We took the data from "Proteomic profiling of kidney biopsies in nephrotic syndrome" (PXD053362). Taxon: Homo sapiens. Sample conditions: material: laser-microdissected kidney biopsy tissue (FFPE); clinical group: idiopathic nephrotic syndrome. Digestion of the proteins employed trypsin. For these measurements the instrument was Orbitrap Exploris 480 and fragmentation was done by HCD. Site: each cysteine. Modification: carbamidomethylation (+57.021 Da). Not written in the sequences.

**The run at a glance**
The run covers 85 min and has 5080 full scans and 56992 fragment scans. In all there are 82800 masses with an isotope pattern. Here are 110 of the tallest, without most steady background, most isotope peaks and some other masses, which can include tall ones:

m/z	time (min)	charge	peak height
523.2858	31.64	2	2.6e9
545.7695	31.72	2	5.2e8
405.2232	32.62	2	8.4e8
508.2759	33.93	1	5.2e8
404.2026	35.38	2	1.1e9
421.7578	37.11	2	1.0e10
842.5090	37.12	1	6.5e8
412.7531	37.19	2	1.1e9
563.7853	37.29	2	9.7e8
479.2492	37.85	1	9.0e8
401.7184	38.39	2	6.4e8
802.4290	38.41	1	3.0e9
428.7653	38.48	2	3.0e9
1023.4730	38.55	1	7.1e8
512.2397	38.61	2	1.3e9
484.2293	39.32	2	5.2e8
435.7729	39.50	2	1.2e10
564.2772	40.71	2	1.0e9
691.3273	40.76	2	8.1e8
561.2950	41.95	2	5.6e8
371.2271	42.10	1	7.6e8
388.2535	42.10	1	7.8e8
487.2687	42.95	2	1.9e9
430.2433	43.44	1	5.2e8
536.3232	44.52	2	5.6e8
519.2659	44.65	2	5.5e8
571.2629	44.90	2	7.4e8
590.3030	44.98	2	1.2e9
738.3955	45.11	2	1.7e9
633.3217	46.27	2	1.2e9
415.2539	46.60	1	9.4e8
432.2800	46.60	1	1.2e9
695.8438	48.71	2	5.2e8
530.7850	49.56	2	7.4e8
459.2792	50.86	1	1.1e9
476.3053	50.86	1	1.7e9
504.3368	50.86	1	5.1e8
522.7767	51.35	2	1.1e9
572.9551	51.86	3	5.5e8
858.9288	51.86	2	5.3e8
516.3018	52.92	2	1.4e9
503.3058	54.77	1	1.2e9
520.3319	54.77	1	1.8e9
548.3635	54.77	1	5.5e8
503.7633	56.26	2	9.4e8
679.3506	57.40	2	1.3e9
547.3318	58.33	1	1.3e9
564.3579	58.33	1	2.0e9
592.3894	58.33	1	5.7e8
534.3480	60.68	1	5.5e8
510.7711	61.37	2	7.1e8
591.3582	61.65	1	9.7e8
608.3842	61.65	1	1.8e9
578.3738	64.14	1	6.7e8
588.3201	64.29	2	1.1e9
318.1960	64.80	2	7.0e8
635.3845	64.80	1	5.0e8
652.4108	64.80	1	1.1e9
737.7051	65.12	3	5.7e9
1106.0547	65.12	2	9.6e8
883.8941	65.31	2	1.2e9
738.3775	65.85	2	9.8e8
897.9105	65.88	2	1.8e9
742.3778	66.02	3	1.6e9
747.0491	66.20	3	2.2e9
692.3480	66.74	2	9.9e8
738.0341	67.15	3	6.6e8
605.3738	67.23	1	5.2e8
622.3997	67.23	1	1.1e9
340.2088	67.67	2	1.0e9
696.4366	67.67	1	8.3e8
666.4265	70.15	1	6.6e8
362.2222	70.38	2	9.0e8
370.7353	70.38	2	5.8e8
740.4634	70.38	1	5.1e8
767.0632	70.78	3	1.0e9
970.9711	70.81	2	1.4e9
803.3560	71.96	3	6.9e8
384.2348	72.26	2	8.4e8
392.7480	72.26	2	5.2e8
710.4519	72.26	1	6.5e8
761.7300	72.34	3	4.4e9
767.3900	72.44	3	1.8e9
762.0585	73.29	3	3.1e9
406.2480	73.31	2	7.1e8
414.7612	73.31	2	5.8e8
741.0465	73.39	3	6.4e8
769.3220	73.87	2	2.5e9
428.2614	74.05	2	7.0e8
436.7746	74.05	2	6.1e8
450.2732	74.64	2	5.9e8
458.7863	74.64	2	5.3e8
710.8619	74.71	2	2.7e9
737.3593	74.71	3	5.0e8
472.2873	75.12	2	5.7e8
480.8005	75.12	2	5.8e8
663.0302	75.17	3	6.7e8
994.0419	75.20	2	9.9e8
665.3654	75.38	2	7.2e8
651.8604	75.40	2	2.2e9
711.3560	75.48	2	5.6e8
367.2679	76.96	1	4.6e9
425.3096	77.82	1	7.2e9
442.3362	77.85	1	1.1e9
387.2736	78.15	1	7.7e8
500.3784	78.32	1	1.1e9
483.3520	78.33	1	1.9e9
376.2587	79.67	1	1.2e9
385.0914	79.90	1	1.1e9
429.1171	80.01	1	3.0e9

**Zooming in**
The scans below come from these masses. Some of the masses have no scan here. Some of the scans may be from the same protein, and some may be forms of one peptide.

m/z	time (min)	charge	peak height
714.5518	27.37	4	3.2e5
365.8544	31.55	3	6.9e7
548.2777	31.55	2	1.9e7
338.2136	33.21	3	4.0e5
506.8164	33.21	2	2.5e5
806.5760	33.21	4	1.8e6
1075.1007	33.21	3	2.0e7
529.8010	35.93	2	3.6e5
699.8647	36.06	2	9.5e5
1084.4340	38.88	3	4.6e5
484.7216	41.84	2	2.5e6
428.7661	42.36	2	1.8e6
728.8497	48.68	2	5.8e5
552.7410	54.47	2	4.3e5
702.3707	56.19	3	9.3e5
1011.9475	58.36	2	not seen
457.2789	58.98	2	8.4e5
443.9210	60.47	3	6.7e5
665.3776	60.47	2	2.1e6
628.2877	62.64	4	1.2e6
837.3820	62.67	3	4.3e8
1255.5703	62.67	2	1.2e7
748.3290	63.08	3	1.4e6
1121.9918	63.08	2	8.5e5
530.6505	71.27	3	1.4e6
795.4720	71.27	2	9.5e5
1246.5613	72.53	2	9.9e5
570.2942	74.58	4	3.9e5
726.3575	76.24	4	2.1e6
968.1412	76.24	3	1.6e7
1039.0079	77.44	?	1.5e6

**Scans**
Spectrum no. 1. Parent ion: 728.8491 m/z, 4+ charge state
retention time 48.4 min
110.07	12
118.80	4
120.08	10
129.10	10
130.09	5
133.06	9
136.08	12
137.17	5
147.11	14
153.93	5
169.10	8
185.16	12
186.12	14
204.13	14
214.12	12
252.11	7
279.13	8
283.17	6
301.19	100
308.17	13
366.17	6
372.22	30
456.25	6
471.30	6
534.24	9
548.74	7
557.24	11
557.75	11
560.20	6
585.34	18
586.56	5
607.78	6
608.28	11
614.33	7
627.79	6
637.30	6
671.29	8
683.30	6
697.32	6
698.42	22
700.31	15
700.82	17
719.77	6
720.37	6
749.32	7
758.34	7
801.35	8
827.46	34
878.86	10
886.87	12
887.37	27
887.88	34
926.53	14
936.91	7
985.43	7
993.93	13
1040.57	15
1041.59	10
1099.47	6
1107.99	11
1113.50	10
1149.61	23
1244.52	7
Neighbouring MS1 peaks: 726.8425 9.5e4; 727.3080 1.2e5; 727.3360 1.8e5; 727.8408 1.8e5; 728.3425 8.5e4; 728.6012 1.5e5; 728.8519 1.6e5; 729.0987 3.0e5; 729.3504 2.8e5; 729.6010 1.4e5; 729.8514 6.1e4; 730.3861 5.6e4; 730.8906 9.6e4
Peaks accounted for:
147.11 y1
204.13 y2
301.19 y3
372.22 y4
471.30 y5
585.34 y6
698.42 y7
827.46 y8
926.53 y9
1040.57 y10
252.11 b2
1113.50 b9
557.24 b9++
607.78 b10++
700.31 b12++
801.35 b14++
887.37 b16++
936.91 b17++
993.93 b18++
1107.99 b20++
129.10 y1-H2O
130.09 y1-NH3
186.12 y2-H2O
283.17 y3-H2O
548.74 b9-NH3++
749.32 b13-NH3++
878.86 b16-NH3++
985.43 b18-NH3++
1099.47 b20-NH3++
169.10 int. AP
214.12 int. VN
110.07 Imm-H
700.82 b12++ isotope
887.88 b16++ isotope
Assignment: NHKEEM(+15.99)SQLTGQN(+0.98)SGDVNVEINVAPGK
Estimated probability: 75%
Alternatives: NHKEEM(+15.99)SQLTGQ(+0.98)NSGDVNVEINVAPGK (confidence 20%)
Too few site-determining ions to place the modification firmly.

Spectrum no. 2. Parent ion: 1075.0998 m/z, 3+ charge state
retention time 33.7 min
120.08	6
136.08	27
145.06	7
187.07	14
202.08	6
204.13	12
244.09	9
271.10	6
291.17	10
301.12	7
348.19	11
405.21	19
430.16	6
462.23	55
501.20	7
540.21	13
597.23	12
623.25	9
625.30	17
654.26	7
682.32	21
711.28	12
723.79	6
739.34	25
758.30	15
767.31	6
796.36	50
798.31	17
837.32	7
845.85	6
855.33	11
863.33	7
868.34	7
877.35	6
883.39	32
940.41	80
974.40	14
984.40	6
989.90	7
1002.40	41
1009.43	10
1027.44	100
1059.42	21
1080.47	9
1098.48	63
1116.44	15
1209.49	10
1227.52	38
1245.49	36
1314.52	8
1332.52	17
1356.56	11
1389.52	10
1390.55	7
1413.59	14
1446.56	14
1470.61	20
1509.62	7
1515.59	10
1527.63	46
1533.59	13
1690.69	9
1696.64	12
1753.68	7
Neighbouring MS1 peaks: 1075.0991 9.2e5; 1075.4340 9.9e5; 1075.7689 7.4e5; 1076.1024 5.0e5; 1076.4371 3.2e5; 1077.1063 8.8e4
Peaks accounted for:
204.13 y2
291.17 y3
348.19 y4
405.21 y5
462.23 y6
625.30 y7
682.32 y8
739.34 y9
796.36 y10
883.39 y11
940.41 y12
1027.44 y13
1098.48 y14
1227.52 y15
1356.56 y16
1413.59 y17
1470.61 y18
1527.63 y19
1690.69 y20
845.85 y20++
989.90 y24++
202.08 b3
540.21 b7
597.23 b8
654.26 b9
711.28 b10
798.31 b11
855.33 b12
1002.40 b13
1059.42 b14
1116.44 b15
1245.49 b16
623.25 b16++
1332.52 b17
1389.52 b18
1446.56 b19
723.79 b19++
1533.59 b20
767.31 b20++
1696.64 b21
1753.68 b22
877.35 b22++
1009.43 y13-H2O
1080.47 y14-H2O
1509.62 y19-H2O
837.32 b12-H2O
984.40 b13-H2O
1314.52 b17-H2O
1515.59 b20-H2O
758.30 b20-H2O++
868.34 b22-H2O++
974.40 a13
145.06 int. GS
187.07 int. GE
244.09 int. GGE
301.12 int. GGGE
120.08 Imm-F
136.08 Imm-Y
Assignment: GGSGGSHGGGSGFGGESGGSYGGGEEASGSGGGYGGGSGK
Estimated probability: 99%
Alternatives: nothing close

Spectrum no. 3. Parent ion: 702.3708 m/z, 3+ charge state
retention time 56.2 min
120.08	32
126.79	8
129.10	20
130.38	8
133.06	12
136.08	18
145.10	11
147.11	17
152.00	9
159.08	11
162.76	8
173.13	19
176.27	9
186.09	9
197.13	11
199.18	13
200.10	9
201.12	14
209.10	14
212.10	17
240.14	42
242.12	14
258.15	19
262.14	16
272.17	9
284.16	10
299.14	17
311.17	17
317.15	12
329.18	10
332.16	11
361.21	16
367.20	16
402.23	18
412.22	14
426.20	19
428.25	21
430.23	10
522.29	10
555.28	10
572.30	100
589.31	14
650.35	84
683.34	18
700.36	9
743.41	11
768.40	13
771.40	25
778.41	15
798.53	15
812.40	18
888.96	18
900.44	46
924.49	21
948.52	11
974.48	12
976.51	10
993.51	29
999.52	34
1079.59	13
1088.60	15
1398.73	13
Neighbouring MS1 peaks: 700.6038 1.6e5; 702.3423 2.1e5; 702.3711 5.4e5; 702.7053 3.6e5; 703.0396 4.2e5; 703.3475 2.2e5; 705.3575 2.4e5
Peaks accounted for:
147.11 y1
262.14 y2
361.21 y3
572.30 y5
700.36 y6
771.40 y7
900.44 y8
999.52 y9
1398.73 y13
768.40 y14++
888.96 y17++
924.49 y18++
258.15 b3
329.18 b4
778.41 b9
993.51 b11
129.10 y1-H2O
555.28 y5-NH3
683.34 y6-NH3
240.14 b3-H2O
311.17 b4-H2O
1088.60 b12-H2O
173.13 int. SL-CO
200.10 int. AQ
201.12 int. SL
209.10 int. AH
212.10 int. PN
426.20 int. EAQP
428.25 int. QSLV
Assignment: GSLAAVAHAQSLVEAQPNVDK
Estimated probability: 99%
Alternatives: nothing close

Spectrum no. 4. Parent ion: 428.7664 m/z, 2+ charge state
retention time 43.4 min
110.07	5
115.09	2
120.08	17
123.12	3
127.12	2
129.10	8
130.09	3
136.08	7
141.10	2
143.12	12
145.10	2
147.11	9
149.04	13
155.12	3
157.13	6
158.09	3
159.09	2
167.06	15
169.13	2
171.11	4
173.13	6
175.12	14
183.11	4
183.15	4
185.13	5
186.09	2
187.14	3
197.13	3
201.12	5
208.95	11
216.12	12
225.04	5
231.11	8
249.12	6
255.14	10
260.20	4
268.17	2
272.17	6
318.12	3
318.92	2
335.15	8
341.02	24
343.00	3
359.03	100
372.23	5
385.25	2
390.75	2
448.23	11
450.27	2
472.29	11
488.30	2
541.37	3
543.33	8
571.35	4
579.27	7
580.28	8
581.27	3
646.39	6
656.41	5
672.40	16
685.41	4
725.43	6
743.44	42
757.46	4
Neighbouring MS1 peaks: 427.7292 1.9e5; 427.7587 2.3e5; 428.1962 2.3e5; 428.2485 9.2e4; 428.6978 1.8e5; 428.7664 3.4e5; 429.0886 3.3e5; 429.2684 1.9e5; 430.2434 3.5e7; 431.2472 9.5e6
Peaks accounted for:
175.12 y1
272.17 y2
385.25 y3
543.33 y5
656.41 y6
757.46 y7
201.12 b2
158.09 y1-NH3
255.14 y2-NH3
183.11 b2-H2O
173.13 a2
Assignment: VTIASLPR
Estimated probability: 90%
Alternatives: nothing close

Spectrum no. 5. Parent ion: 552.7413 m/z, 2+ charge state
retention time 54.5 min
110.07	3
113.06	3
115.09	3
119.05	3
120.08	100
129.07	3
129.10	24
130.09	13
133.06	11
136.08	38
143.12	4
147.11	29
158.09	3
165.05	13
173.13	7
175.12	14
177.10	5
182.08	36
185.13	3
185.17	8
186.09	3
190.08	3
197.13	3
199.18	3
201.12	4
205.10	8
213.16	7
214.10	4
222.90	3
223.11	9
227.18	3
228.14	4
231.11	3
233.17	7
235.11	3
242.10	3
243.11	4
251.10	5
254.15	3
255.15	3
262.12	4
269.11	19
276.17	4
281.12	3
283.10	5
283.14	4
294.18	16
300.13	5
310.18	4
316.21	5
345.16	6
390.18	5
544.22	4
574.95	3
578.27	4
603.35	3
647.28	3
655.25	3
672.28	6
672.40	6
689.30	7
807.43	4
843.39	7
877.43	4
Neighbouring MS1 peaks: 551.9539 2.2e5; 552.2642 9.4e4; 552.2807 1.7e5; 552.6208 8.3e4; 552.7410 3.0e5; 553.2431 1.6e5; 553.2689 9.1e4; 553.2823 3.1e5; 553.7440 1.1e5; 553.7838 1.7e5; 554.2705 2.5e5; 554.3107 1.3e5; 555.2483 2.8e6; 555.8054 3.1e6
Peaks accounted for:
182.08 y1
269.11 y2
205.10 b2
262.12 b3
390.18 b4
689.30 b7
251.10 y2-H2O
672.28 b7-NH3
177.10 a2
158.09 int. GQ-CO
186.09 int. GQ
235.11 int. FS
243.11 int. NQ
300.13 int. QGN
120.08 Imm-F
136.08 Imm-Y
Assignment: FGGQGNQFSY
Estimated probability: 99%
Alternatives: nothing close

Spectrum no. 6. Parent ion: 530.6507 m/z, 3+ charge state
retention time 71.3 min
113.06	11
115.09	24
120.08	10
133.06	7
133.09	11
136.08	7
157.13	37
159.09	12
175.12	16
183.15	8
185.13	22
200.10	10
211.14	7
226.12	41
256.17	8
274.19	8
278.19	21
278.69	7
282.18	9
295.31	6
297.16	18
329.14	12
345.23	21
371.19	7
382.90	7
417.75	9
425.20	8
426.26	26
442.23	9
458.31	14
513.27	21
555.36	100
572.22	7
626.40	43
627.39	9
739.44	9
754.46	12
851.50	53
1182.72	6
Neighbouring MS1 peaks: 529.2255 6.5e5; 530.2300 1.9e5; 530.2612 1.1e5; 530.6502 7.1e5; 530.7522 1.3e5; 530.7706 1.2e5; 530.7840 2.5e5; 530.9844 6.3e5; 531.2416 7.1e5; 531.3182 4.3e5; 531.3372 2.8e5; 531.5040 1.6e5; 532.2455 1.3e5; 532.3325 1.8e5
Peaks accounted for:
175.12 y1
274.19 y2
345.23 y3
458.31 y4
555.36 y5
278.19 y5++
626.40 y6
754.46 y7
851.50 y8
426.26 y8++
185.13 b2
256.17 b3
513.27 b5
739.44 b7
417.75 y8-NH3++
157.13 a2
183.15 int. LP-CO
200.10 int. AQ
211.14 int. LP
226.12 int. PQ
282.18 int. API
297.16 int. PQA
329.14 int. AQE
371.19 int. QEI
Assignment: ALAQEILPQAPIAVR
Estimated probability: 99%
Alternatives: nothing close

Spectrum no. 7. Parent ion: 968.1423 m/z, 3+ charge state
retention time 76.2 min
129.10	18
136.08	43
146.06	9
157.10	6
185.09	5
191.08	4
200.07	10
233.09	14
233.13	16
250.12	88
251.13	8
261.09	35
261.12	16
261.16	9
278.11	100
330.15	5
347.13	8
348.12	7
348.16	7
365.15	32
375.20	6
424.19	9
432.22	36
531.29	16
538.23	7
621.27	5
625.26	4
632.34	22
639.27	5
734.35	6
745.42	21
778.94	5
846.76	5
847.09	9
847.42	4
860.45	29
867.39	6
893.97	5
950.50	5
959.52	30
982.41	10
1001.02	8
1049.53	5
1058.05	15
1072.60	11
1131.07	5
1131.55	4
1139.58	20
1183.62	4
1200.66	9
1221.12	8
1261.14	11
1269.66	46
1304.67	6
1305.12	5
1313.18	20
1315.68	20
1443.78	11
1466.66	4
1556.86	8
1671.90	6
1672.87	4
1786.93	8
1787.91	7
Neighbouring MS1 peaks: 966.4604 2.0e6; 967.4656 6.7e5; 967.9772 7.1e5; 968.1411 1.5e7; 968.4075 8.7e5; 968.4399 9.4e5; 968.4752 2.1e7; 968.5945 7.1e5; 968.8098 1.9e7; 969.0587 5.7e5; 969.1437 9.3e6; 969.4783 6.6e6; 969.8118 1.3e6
Peaks accounted for:
261.16 y2
375.20 y3
432.22 y4
531.29 y5
632.34 y6
745.42 y7
860.45 y8
959.52 y9
1072.60 y10
1200.66 y11
1315.68 y12
1443.78 y13
1556.86 y14
778.94 y14++
1671.90 y15
1786.93 y16
893.97 y16++
950.50 y17++
1001.02 y18++
1058.05 y19++
1139.58 y20++
1221.12 y21++
846.76 y22+++
278.11 b2
365.15 b3
625.26 b5
129.10 y1-H2O
1183.62 y11-NH3
1049.53 y19-NH3++
1131.07 y20-NH3++
1261.14 y22-NH3++
261.09 b2-NH3
347.13 b3-H2O
348.12 b3-NH3
250.12 a2
157.10 int. VG
185.09 int. SP
233.13 int. PY-CO
261.12 int. PY
330.15 int. YSP-H2O
348.16 int. YSP
424.19 int. PYY
538.23 int. PYYN
639.27 int. PYYNT
136.08 Imm-Y
847.09 y22+++ isotope
Assignment: NYSPYYNTIDDLKDQIVDLTVGNNK
Estimated probability: 99%
Alternatives: nothing close

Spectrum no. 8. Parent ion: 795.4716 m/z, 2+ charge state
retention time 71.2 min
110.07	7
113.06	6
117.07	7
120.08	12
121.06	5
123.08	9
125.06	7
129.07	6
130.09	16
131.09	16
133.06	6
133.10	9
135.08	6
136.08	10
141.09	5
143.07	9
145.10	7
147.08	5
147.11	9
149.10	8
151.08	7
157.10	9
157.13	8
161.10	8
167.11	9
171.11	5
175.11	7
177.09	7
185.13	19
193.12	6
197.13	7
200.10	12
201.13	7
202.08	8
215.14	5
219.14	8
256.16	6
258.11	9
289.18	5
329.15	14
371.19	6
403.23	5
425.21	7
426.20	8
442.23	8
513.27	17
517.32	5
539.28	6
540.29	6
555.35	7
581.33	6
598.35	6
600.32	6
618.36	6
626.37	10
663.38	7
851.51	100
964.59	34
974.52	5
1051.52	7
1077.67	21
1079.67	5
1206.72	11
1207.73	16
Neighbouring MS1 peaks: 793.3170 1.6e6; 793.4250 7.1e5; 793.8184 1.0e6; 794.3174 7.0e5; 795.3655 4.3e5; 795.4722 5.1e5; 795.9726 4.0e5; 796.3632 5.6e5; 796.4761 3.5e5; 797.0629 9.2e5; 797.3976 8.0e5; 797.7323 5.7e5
Same neutral mass as scan 6, at another charge and at about the same time. Shared peaks include scan 6's b2, b3, b5, y5 and y8.
Peaks accounted for:
555.35 y5
851.51 y8
964.59 y9
1077.67 y10
1206.72 y11
185.13 b2
256.16 b3
513.27 b5
157.13 a2
329.15 int. AQE
371.19 int. QEI
442.23 int. LAQE
1207.73 y11 isotope
Assignment: ALAQEILPQAPIAVR
Estimated probability: 99%
Alternatives: nothing close

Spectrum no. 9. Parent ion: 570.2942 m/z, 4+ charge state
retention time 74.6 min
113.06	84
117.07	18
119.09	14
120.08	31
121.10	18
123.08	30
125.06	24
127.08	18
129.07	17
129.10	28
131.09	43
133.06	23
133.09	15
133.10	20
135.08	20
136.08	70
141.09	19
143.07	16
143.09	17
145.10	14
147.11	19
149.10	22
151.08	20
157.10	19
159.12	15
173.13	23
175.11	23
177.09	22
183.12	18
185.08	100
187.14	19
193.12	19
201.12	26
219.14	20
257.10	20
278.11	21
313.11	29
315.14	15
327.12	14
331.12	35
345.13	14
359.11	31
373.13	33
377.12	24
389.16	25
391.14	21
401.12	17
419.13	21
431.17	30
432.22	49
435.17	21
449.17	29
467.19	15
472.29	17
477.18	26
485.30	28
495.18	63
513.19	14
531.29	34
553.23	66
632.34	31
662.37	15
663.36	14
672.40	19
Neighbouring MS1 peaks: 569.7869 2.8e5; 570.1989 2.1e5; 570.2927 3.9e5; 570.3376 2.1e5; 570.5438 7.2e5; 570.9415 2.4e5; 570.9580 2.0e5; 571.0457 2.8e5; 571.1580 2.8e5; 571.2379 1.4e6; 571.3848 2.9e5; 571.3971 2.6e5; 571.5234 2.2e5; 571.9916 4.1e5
Against scan 7, this peptide measures about 624.26 Da lighter. Recurring here: scan 7's y4, y5 and y6.
Peaks accounted for:
147.11 y1
432.22 y4
531.29 y5
632.34 y6
278.11 b2
129.10 y1-H2O
136.08 Imm-Y
Assignment: YNTIDDLKDQIVDLTVGNNK
Estimated probability: 80%
Alternatives: nothing close

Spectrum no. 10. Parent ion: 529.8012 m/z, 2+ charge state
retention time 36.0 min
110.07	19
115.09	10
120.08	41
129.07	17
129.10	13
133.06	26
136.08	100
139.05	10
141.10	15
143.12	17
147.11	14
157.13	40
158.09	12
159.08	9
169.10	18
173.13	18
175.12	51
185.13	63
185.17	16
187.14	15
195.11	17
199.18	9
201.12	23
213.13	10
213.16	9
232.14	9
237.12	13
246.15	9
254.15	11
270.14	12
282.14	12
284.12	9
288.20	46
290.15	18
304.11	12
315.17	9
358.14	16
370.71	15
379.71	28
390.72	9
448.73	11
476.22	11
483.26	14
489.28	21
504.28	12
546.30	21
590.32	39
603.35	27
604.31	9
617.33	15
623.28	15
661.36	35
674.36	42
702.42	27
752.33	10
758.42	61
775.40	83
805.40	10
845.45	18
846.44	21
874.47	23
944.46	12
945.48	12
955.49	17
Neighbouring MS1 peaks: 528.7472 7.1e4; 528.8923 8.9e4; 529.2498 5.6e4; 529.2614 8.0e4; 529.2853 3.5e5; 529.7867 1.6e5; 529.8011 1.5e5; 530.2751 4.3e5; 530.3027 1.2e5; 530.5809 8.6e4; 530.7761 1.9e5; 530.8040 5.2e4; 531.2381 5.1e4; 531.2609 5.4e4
Peaks accounted for:
175.12 y1
232.14 y2
489.28 y5
546.30 y6
617.33 y7
674.36 y8
775.40 y9
874.47 y10
185.13 b2
158.09 y1-NH3
157.13 a2
315.17 int. GSGI
Assignment: ALVTGAGSGIGR
Estimated probability: 99%
Alternatives: nothing close

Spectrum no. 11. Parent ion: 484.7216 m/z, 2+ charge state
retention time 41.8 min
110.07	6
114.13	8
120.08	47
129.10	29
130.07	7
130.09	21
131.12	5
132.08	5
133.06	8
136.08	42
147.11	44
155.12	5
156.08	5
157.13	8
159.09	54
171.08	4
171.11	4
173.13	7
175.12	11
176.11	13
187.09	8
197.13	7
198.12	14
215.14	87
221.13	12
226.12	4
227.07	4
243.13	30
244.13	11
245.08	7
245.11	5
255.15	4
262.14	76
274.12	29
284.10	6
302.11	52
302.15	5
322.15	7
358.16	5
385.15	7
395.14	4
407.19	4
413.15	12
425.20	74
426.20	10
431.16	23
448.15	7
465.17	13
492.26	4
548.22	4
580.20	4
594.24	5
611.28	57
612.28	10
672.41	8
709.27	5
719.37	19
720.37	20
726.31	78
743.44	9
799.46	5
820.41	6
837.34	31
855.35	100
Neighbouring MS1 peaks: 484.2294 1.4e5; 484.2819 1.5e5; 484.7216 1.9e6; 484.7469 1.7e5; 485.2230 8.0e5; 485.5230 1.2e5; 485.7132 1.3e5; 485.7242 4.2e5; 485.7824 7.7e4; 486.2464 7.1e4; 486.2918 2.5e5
Peaks accounted for:
147.11 y1
262.14 y2
425.20 y3
611.28 y4
726.31 y5
855.35 y6
243.13 b2
358.16 b3
129.10 y1-H2O
130.09 y1-NH3
244.13 y2-H2O
245.11 y2-NH3
407.19 y3-H2O
837.34 y6-H2O
215.14 a2
245.08 int. Q(+0.98)D
274.12 int. DW-CO
302.11 int. DW
431.16 int. Q(+0.98)DW
465.17 int. DWY
580.20 int. DWYD
136.08 Imm-Y
159.09 Imm-W
Assignment: IQ(+0.98)DWYDK
Estimated probability: 99%
Alternatives: nothing close

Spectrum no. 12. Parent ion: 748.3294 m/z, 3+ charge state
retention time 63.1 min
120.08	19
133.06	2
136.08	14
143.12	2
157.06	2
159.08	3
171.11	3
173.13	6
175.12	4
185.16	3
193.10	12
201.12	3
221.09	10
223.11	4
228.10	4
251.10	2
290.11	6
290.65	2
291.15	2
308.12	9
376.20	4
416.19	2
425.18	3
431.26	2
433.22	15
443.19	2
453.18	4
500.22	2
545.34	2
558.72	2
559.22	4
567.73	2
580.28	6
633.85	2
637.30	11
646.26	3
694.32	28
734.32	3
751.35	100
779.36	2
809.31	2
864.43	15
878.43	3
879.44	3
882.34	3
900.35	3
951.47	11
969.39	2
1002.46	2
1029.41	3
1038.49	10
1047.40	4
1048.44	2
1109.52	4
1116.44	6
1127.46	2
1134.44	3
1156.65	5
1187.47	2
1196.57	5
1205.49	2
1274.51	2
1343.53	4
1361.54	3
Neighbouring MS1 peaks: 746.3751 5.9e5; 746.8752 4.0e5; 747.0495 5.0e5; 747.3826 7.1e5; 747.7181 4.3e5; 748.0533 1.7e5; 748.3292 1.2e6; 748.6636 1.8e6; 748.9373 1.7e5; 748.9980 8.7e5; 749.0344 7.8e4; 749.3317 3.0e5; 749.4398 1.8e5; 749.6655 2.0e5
Peaks accounted for:
175.12 y1
376.20 y4
433.22 y5
580.28 y6
290.65 y6++
637.30 y7
694.32 y8
751.35 y9
864.43 y10
951.47 y11
1038.49 y12
1109.52 y13
1196.57 y14
221.09 b2
308.12 b3
900.35 b11
1134.44 b13
1205.49 b14
416.19 y5-NH3
734.32 y9-NH3
290.11 b3-H2O
453.18 b4-H2O
882.34 b11-H2O
1029.41 b12-H2O
1116.44 b13-H2O
1187.47 b14-H2O
1274.51 b15-H2O
1361.54 b16-H2O
193.10 a2
143.12 int. LG-CO
159.08 int. SA
171.11 int. LG
173.13 int. SL-CO
201.12 int. SL
223.11 int. YS-CO
251.10 int. YS
120.08 Imm-F
136.08 Imm-Y
Assignment: GYSYGGGSGGGFSASSLGGGFGGGSR
Estimated probability: 99%
Alternatives: nothing close

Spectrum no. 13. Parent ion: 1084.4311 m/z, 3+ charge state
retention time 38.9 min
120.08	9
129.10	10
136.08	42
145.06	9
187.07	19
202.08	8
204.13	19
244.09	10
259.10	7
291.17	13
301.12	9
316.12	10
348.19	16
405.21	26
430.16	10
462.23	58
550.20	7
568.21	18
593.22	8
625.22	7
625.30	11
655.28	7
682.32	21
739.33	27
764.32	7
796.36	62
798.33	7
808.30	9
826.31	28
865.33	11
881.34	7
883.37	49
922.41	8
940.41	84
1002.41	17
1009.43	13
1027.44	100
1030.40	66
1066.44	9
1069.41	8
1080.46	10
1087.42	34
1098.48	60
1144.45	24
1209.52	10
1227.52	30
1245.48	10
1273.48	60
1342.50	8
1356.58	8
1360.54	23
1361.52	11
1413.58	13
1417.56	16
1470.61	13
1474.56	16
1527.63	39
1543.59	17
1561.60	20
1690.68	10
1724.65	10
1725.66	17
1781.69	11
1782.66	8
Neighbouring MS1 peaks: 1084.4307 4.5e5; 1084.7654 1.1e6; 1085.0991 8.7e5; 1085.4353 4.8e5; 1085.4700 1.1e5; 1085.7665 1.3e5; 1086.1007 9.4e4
Peaks accounted for:
204.13 y2
291.17 y3
348.19 y4
405.21 y5
462.23 y6
625.30 y7
682.32 y8
739.33 y9
796.36 y10
940.41 y12
1027.44 y13
1098.48 y14
1227.52 y15
1356.58 y16
1413.58 y17
1470.61 y18
1527.63 y19
764.32 y19++
1690.68 y20
568.21 b7
826.31 b11
1030.40 b13
1087.42 b14
1144.45 b15
1273.48 b16
1360.54 b17
1417.56 b18
1474.56 b19
1561.60 b20
1724.65 b21
1781.69 b22
129.10 y1-H2O
922.41 y12-H2O
1009.43 y13-H2O
1080.46 y14-H2O
1209.52 y15-H2O
550.20 b7-H2O
808.30 b11-H2O
865.33 b12-H2O
1069.41 b14-H2O
1342.50 b17-H2O
1543.59 b20-H2O
202.08 a3
1002.41 a13
1245.48 a16
145.06 int. GS
187.07 int. GE
244.09 int. GGE
301.12 int. GGGE
316.12 int. GEE
120.08 Imm-F
136.08 Imm-Y
1725.66 b21 isotope
Assignment: (+27.99)-GGSGGSHGGGSGFGGESGGSYGGGEEASGSGGGYGGGSGK
Estimated probability: 50%
Alternatives: GGSGGS(+27.99)HGGGSGFGGESGGSYGGGEEASGSGGGYGGGSGK (confidence 30%); GGS(+27.99)GGSHGGGSGFGGESGGSYGGGEEASGSGGGYGGGSGK (confidence 10%)
Too few site-determining ions to place the modification firmly.

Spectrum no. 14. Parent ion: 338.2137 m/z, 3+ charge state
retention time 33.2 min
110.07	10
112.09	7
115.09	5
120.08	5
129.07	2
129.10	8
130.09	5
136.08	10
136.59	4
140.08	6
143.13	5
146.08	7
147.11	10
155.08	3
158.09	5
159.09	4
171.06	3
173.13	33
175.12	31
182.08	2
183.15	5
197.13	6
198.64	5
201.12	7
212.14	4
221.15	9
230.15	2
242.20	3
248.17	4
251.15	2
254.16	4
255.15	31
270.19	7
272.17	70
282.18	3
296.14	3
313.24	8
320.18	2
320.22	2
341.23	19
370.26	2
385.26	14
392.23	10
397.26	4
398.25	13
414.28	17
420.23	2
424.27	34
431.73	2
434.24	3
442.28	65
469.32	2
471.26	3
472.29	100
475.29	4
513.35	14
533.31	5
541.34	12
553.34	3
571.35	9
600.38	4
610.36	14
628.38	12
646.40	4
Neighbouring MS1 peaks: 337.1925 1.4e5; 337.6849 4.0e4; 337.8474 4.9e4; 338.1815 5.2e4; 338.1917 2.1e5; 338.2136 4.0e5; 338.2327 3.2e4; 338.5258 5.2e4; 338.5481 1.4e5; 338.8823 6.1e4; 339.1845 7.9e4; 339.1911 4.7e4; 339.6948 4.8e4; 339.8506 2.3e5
Compared with scan 4, the neutral mass is about 156.10 Da heavier. The peaks in common include that scan's y1, y2 and y3.
Peaks accounted for:
175.12 y1
272.17 y2
136.59 y2++
385.26 y3
472.29 y4
541.34 b5
628.38 b6
158.09 y1-NH3
254.16 y2-H2O
255.15 y2-NH3
610.36 b6-H2O
513.35 a5
600.38 a6
173.13 int. VT-CO
201.12 int. VT
112.09 Imm-R-NH3
Assignment: RVTIASLPR
Estimated probability: 95%
Alternatives: nothing close

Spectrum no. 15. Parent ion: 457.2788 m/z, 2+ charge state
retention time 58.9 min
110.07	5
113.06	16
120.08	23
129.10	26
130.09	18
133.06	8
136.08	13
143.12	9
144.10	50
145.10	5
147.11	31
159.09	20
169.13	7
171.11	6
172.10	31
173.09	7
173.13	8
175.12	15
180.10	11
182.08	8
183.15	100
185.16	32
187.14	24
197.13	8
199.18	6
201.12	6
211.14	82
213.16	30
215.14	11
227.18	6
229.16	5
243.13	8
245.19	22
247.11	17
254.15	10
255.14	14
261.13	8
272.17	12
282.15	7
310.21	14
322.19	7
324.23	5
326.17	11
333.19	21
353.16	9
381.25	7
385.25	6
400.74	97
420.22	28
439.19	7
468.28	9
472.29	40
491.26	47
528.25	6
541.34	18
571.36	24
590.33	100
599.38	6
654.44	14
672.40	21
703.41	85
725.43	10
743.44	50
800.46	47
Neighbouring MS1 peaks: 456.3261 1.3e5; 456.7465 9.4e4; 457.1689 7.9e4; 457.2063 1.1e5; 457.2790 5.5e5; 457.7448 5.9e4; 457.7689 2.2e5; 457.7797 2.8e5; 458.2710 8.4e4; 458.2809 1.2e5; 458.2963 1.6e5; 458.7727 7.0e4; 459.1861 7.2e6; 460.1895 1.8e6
Peaks accounted for:
147.11 y1
333.19 y2
420.22 y3
491.26 y4
590.33 y5
703.41 y6
800.46 y7
400.74 y7++
211.14 b2
324.23 b3
129.10 y1-H2O
130.09 y1-NH3
183.15 a2
143.12 int. VA-CO
171.11 int. VA
185.16 int. LV-CO
213.16 int. LV
310.21 int. PLV
381.25 int. PLVA
468.28 int. PLVAS
159.09 Imm-W
Assignment: LPLVASWK
Estimated probability: 99%
Alternatives: nothing close

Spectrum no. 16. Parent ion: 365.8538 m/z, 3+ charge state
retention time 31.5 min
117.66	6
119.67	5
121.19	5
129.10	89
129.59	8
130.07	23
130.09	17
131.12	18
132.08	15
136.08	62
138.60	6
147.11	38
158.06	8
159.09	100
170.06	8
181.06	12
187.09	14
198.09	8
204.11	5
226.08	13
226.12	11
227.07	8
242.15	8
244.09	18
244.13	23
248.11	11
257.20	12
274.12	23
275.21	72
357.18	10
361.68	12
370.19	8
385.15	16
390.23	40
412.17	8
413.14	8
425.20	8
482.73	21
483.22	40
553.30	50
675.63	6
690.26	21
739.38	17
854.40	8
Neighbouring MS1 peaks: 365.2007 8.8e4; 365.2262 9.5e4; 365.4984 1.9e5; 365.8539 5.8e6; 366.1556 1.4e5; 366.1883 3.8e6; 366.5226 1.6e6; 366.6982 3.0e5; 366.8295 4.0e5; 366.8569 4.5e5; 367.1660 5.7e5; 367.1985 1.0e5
Peaks accounted for:
147.11 y1
275.21 y2
390.23 y3
553.30 y4
739.38 y5
370.19 y5++
854.40 y6
242.15 b2
357.18 b3
129.10 y1-H2O
130.09 y1-NH3
257.20 y2-H2O
129.59 y2-NH3++
361.68 y5-NH3++
482.73 y7-H2O++
483.22 y7-NH3++
244.09 int. QD
244.13 int. DK
136.08 Imm-Y
159.09 Imm-W
Assignment: IQDWYDKK
Estimated probability: 99%
Alternatives: nothing close

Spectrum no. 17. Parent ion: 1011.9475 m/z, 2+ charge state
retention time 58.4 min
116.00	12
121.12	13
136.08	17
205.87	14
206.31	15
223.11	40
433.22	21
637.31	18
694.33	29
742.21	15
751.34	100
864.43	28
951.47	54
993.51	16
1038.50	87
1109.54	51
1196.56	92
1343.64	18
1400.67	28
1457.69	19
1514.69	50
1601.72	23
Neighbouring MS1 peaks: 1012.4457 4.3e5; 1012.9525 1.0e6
Relative to scan 12, the neutral mass is about 220.09 Da lighter. Recurring here: scan 12's y7, y8, y9, y10, y11, y12, y13 and y14.
Peaks accounted for:
433.22 y5
637.31 y7
694.33 y8
751.34 y9
864.43 y10
951.47 y11
1038.50 y12
1109.54 y13
1196.56 y14
1343.64 y15
1400.67 y16
1457.69 y17
1514.69 y18
1601.72 y19
223.11 a2
136.08 Imm-Y
Assignment: SYGGGSGGGFSASSLGGGFGGGSR
Estimated probability: 99%
Alternatives: nothing close

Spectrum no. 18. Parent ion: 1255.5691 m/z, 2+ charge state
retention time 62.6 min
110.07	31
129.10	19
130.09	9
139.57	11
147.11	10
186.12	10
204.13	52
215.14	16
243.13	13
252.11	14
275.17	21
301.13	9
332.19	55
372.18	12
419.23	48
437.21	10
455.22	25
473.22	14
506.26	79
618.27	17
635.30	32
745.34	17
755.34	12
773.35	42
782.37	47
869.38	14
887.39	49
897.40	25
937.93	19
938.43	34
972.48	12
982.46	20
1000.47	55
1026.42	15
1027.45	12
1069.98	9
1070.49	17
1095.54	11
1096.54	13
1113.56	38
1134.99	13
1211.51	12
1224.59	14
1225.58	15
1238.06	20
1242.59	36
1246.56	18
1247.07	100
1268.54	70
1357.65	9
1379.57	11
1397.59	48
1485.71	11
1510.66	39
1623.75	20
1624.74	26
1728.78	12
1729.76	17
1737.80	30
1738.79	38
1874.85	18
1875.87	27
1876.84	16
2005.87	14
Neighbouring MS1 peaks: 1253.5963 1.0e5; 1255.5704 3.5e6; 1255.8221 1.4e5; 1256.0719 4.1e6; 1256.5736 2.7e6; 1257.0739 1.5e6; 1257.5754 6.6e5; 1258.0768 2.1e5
Peaks accounted for:
147.11 y1
204.13 y2
275.17 y3
332.19 y4
419.23 y5
506.26 y6
635.30 y7
782.37 y8
897.40 y9
1211.51 y12
1268.54 y13
1397.59 y14
1510.66 y15
1623.75 y16
1737.80 y17
1874.85 y18
937.93 y18++
1069.98 y20++
243.13 b2
372.18 b3
473.22 b4
773.35 b6
887.39 b7
1000.47 b8
1113.56 b9
1242.59 b10
1728.78 b15
938.43 b16++
129.10 y1-H2O
130.09 y1-NH3
186.12 y2-H2O
1379.57 y14-H2O
455.22 b4-H2O
618.27 b5-H2O
755.34 b6-H2O
982.46 b8-H2O
1095.54 b9-H2O
1096.54 b9-NH3
1224.59 b10-H2O
1225.58 b10-NH3
215.14 a2
972.48 a8
1246.56 parent-H2O++
1247.07 parent-NH3++
252.11 int. HN
301.13 int. YH
110.07 Imm-H
1624.74 y16 isotope
Assignment: EIETYHNLLEGGQEDFESSGAGK
Estimated probability: 99%
Alternatives: nothing close

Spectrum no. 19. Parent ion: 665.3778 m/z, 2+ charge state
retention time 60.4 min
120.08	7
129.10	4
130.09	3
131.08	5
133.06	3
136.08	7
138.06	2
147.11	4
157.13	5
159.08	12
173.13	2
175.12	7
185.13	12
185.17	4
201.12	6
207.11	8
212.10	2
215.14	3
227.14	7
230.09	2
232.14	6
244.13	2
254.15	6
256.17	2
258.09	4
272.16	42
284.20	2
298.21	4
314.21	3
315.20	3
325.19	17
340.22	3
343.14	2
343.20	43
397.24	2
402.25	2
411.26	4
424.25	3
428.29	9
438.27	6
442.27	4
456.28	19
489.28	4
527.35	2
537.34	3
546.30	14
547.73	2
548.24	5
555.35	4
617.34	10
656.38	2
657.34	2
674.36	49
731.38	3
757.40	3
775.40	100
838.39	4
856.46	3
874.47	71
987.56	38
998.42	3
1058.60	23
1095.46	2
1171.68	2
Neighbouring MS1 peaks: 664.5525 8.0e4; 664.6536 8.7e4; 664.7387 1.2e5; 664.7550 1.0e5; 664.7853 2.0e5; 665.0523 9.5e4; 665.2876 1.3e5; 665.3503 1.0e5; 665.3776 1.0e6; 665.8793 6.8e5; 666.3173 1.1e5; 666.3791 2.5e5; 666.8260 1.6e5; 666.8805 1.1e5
Against scan 10, this peptide measures about 271.15 Da heavier. Shared peaks include that scan's y1, y2, y5, y6, y7, y8, y9 and y10. Moved by the same mass: that scan's b2 to 456.28 (b5 here).
Peaks accounted for:
175.12 y1
232.14 y2
402.25 y4
489.28 y5
546.30 y6
617.34 y7
674.36 y8
775.40 y9
874.47 y10
987.56 y11
1058.60 y12
1171.68 y13
159.08 b2
272.16 b3
343.20 b4
456.28 b5
555.35 b6
657.34 y8-NH3
757.40 y9-H2O
856.46 y10-H2O
254.15 b3-H2O
325.19 b4-H2O
438.27 b5-H2O
537.34 b6-H2O
131.08 a2
315.20 a4
428.29 a5
527.35 a6
157.13 int. AL-CO
173.13 int. VT-CO
185.13 int. AL
201.12 int. VT
256.17 int. ALA
284.20 int. ALV
298.21 int. LAL
314.21 int. LVT
Assignment: SALALVTGAGSGIGR
Estimated probability: 99%
Alternatives: nothing close

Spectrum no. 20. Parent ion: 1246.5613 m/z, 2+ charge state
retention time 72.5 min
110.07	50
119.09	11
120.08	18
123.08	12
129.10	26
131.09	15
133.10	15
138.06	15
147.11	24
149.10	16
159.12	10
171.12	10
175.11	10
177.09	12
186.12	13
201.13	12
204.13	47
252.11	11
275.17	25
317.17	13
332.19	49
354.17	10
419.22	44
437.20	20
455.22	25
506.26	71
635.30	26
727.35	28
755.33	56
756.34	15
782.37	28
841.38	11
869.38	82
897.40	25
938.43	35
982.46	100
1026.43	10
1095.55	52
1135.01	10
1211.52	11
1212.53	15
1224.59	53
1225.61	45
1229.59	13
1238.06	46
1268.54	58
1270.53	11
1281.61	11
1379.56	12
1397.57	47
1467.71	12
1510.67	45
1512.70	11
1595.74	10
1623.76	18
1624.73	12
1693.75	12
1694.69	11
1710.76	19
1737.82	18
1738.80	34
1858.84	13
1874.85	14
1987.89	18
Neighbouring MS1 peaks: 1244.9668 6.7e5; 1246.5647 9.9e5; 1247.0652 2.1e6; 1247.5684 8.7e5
Peaks accounted for:
147.11 y1
204.13 y2
275.17 y3
332.19 y4
419.22 y5
506.26 y6
635.30 y7
782.37 y8
897.40 y9
1026.43 y10
1211.52 y12
1268.54 y13
1397.57 y14
1510.67 y15
1623.76 y16
1737.82 y17
1874.85 y18
354.17 b3
455.22 b4
755.33 b6
869.38 b7
982.46 b8
1095.55 b9
1224.59 b10
1281.61 b11
1595.74 b14
1710.76 b15
129.10 y1-H2O
186.12 y2-H2O
1379.56 y14-H2O
437.20 b4-H2O
1693.75 b15-NH3
841.38 a7
1238.06 parent-NH3++
252.11 int. HN
110.07 Imm-H
120.08 Imm-F
1212.53 y12 isotope
Assignment: EIE(-18.01)TYHNLLEGGQEDFESSGAGK
Estimated probability: 30%
Alternatives: E(-18.01)IETYHNLLEGGQEDFESSGAGK (confidence 30%); EIET(-18.01)YHNLLEGGQEDFESSGAGK (confidence 30%)
Too few site-determining ions to place the modification firmly.

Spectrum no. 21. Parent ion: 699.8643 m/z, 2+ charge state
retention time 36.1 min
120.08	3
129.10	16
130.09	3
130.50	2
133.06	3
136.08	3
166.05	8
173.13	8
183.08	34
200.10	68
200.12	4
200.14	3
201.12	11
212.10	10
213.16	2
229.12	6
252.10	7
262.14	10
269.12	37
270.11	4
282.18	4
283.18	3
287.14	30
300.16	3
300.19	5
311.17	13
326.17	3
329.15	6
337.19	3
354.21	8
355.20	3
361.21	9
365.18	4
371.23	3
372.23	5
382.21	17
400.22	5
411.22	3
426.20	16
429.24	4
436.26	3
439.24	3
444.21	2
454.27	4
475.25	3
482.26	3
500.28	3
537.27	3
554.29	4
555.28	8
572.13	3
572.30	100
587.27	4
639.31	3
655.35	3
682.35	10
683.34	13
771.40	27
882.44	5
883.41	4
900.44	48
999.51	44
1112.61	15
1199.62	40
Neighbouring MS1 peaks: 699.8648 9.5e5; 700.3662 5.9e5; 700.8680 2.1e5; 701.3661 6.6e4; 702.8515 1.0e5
Against scan 3, the neutral mass is about 706.38 Da lighter. Shared peaks include scan 3's y2, y3, y5, y7, y8 and y9. Moved by the same mass: scan 3's b11 to 287.14 (b3 here).
Peaks accounted for:
262.14 y2
361.21 y3
475.25 y4
572.30 y5
771.40 y7
900.44 y8
999.51 y9
1112.61 y10
1199.62 y11
200.10 b2
287.14 b3
400.22 b4
129.10 y1-H2O
130.09 y1-NH3
554.29 y5-H2O
555.28 y5-NH3
683.34 y6-NH3
882.44 y8-H2O
883.41 y8-NH3
655.35 y12-H2O++
183.08 b2-NH3
269.12 b3-H2O
270.11 b3-NH3
382.21 b4-H2O
482.26 b5-NH3
682.35 b7-NH3
173.13 int. SL-CO
201.12 int. SL
212.10 int. PN
213.16 int. LV
229.12 int. VE
282.18 int. SLV-H2O
300.16 int. VEA
300.19 int. SLV
311.17 int. PNV
329.15 int. EAQ
426.20 int. EAQP
429.24 int. SLVE
Assignment: AQSLVEAQPNVDK
Estimated probability: 99%
Alternatives: nothing close

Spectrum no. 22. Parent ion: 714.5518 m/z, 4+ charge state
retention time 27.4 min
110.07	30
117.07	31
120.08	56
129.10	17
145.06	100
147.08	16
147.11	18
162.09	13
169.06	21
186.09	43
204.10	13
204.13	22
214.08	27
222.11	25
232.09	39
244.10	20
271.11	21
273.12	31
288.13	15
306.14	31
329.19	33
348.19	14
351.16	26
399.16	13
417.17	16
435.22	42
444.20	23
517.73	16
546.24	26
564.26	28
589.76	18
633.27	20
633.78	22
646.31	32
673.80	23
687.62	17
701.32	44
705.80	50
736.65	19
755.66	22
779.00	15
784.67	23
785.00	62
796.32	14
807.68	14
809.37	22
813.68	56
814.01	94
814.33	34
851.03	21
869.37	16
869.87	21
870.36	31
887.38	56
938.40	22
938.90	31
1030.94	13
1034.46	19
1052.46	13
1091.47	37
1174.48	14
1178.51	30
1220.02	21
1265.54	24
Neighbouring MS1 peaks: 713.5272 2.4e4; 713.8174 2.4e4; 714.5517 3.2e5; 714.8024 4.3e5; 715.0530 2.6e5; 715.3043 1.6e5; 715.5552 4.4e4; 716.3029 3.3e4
Peaks accounted for:
147.11 y1
204.13 y2
348.19 y4
435.22 y5
564.26 y6
701.32 y7
351.16 y7++
887.38 y9
444.20 y9++
1034.46 y10
517.73 y10++
1091.47 y11
546.24 y11++
1178.51 y12
589.76 y12++
1265.54 y13
633.27 y13++
869.87 y19++
938.40 y20++
1030.94 y22++
687.62 y22+++
736.65 y23+++
755.66 y24+++
784.67 y25+++
1220.02 y26++
813.68 y26+++
145.06 b2
232.09 b3
417.17 b5
1174.48 b13
807.68 b26+++
129.10 y1-H2O
869.37 y9-H2O
870.36 y9-NH3
214.08 b3-H2O
271.11 b4-H2O
399.16 b5-H2O
117.07 a2
204.10 a3
186.09 int. GQ
273.12 int. SGQ
110.07 Imm-H
120.08 Imm-F
633.78 y13++ isotope
785.00 y25+++ isotope
938.90 y20++ isotope
Assignment: SGSGQSSGFGQHGSGSGQSSGFGQ(+0.98)HESGSGK
Estimated probability: 95%
Alternatives: nothing close

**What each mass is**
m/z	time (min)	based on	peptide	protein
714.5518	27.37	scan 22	SGSGQSSGFGQHGSGSGQSSGFGQ(+0.98)HESGSGK	FLG2, a contaminant
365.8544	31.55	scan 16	IQDWYDKK	KRT9 (or a close relative), a contaminant
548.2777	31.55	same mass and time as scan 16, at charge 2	IQDWYDKK	KRT9 (or a close relative), a contaminant
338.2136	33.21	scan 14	RVTIASLPR	IRAG2
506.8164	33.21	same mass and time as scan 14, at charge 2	RVTIASLPR	IRAG2
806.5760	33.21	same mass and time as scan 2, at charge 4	GGSGGSHGGGSGFGGESGGSYGGGEEASGSGGGYGGGSGK	KRT9 (or a close relative), a contaminant
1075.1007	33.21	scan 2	GGSGGSHGGGSGFGGESGGSYGGGEEASGSGGGYGGGSGK	KRT9 (or a close relative), a contaminant
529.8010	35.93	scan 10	ALVTGAGSGIGR	HSD17B8
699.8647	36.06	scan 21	AQSLVEAQPNVDK	OGDH
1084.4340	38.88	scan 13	(+27.99)-GGSGGSHGGGSGFGGESGGSYGGGEEASGSGGGYGGGSGK (site uncertain)	KRT9 (or a close relative), a contaminant
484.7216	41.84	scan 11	IQ(+0.98)DWYDK	KRT9 (or a close relative), a contaminant
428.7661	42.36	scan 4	VTIASLPR	IRAG2
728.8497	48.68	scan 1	NHKEEM(+15.99)SQLTGQN(+0.98)SGDVNVEINVAPGK (site uncertain)	KRT9 (or a close relative), a contaminant
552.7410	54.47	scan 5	FGGQGNQFSY	FLG2, a contaminant
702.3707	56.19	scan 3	GSLAAVAHAQSLVEAQPNVDK	OGDH
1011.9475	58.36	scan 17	SYGGGSGGGFSASSLGGGFGGGSR	KRT9 (or a close relative), a contaminant
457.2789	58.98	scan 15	LPLVASWK	SLC36A2
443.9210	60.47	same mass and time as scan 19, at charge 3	SALALVTGAGSGIGR	HSD17B8
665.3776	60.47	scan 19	SALALVTGAGSGIGR	HSD17B8
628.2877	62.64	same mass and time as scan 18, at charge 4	EIETYHNLLEGGQEDFESSGAGK	KRT9 (or a close relative), a contaminant
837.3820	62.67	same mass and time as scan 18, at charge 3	EIETYHNLLEGGQEDFESSGAGK	KRT9 (or a close relative), a contaminant
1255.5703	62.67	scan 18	EIETYHNLLEGGQEDFESSGAGK	KRT9 (or a close relative), a contaminant
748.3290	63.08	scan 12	GYSYGGGSGGGFSASSLGGGFGGGSR	KRT9 (or a close relative), a contaminant
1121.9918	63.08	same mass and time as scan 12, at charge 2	GYSYGGGSGGGFSASSLGGGFGGGSR	KRT9 (or a close relative), a contaminant
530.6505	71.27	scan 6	ALAQEILPQAPIAVR	ECHDC2
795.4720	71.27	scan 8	ALAQEILPQAPIAVR	ECHDC2
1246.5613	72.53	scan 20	EIE(-18.01)TYHNLLEGGQEDFESSGAGK (site uncertain)	KRT9 (or a close relative), a contaminant
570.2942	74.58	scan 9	YNTIDDLKDQIVDLTVGNNK (uncertain)	KRT9 (or a close relative), a contaminant, if the peptide is right
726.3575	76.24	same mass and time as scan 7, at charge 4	NYSPYYNTIDDLKDQIVDLTVGNNK	KRT9 (or a close relative), a contaminant
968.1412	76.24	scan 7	NYSPYYNTIDDLKDQIVDLTVGNNK	KRT9 (or a close relative), a contaminant
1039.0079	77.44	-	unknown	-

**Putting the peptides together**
- Scans 1, 2, 7, 11, 12, 13, 16, 17, 18 and 20: 8 peptides of Keratin, type I cytoskeletal 9 (KRT9, P35527), a common contaminant. These scans cover residues 70-95, 185-192, 200-224, 291-317, 450-472 and 580-619 of its 623 residues. Scan 9 may belong here too.
- Scans 3 and 21: 2 peptides of 2-oxoglutarate dehydrogenase complex component E1 (OGDH, Q02218). These scans cover residues 102-122 of its 1023 residues.
- Scans 4 and 14: 2 peptides of Inositol 1,4,5-triphosphate receptor associated 2 (IRAG2, Q12912). These scans cover residues 373-381 of its 555 residues.
- Scans 5 and 22: 2 peptides of Filaggrin-2 (FLG2, Q5D862), a common contaminant. These scans cover residues 303-312 and 953-983 of its 2391 residues.
- Scans 10 and 19: 2 peptides of (3R)-3-hydroxyacyl-CoA dehydrogenase (HSD17B8, Q92506). These scans cover residues 11-25 of its 261 residues.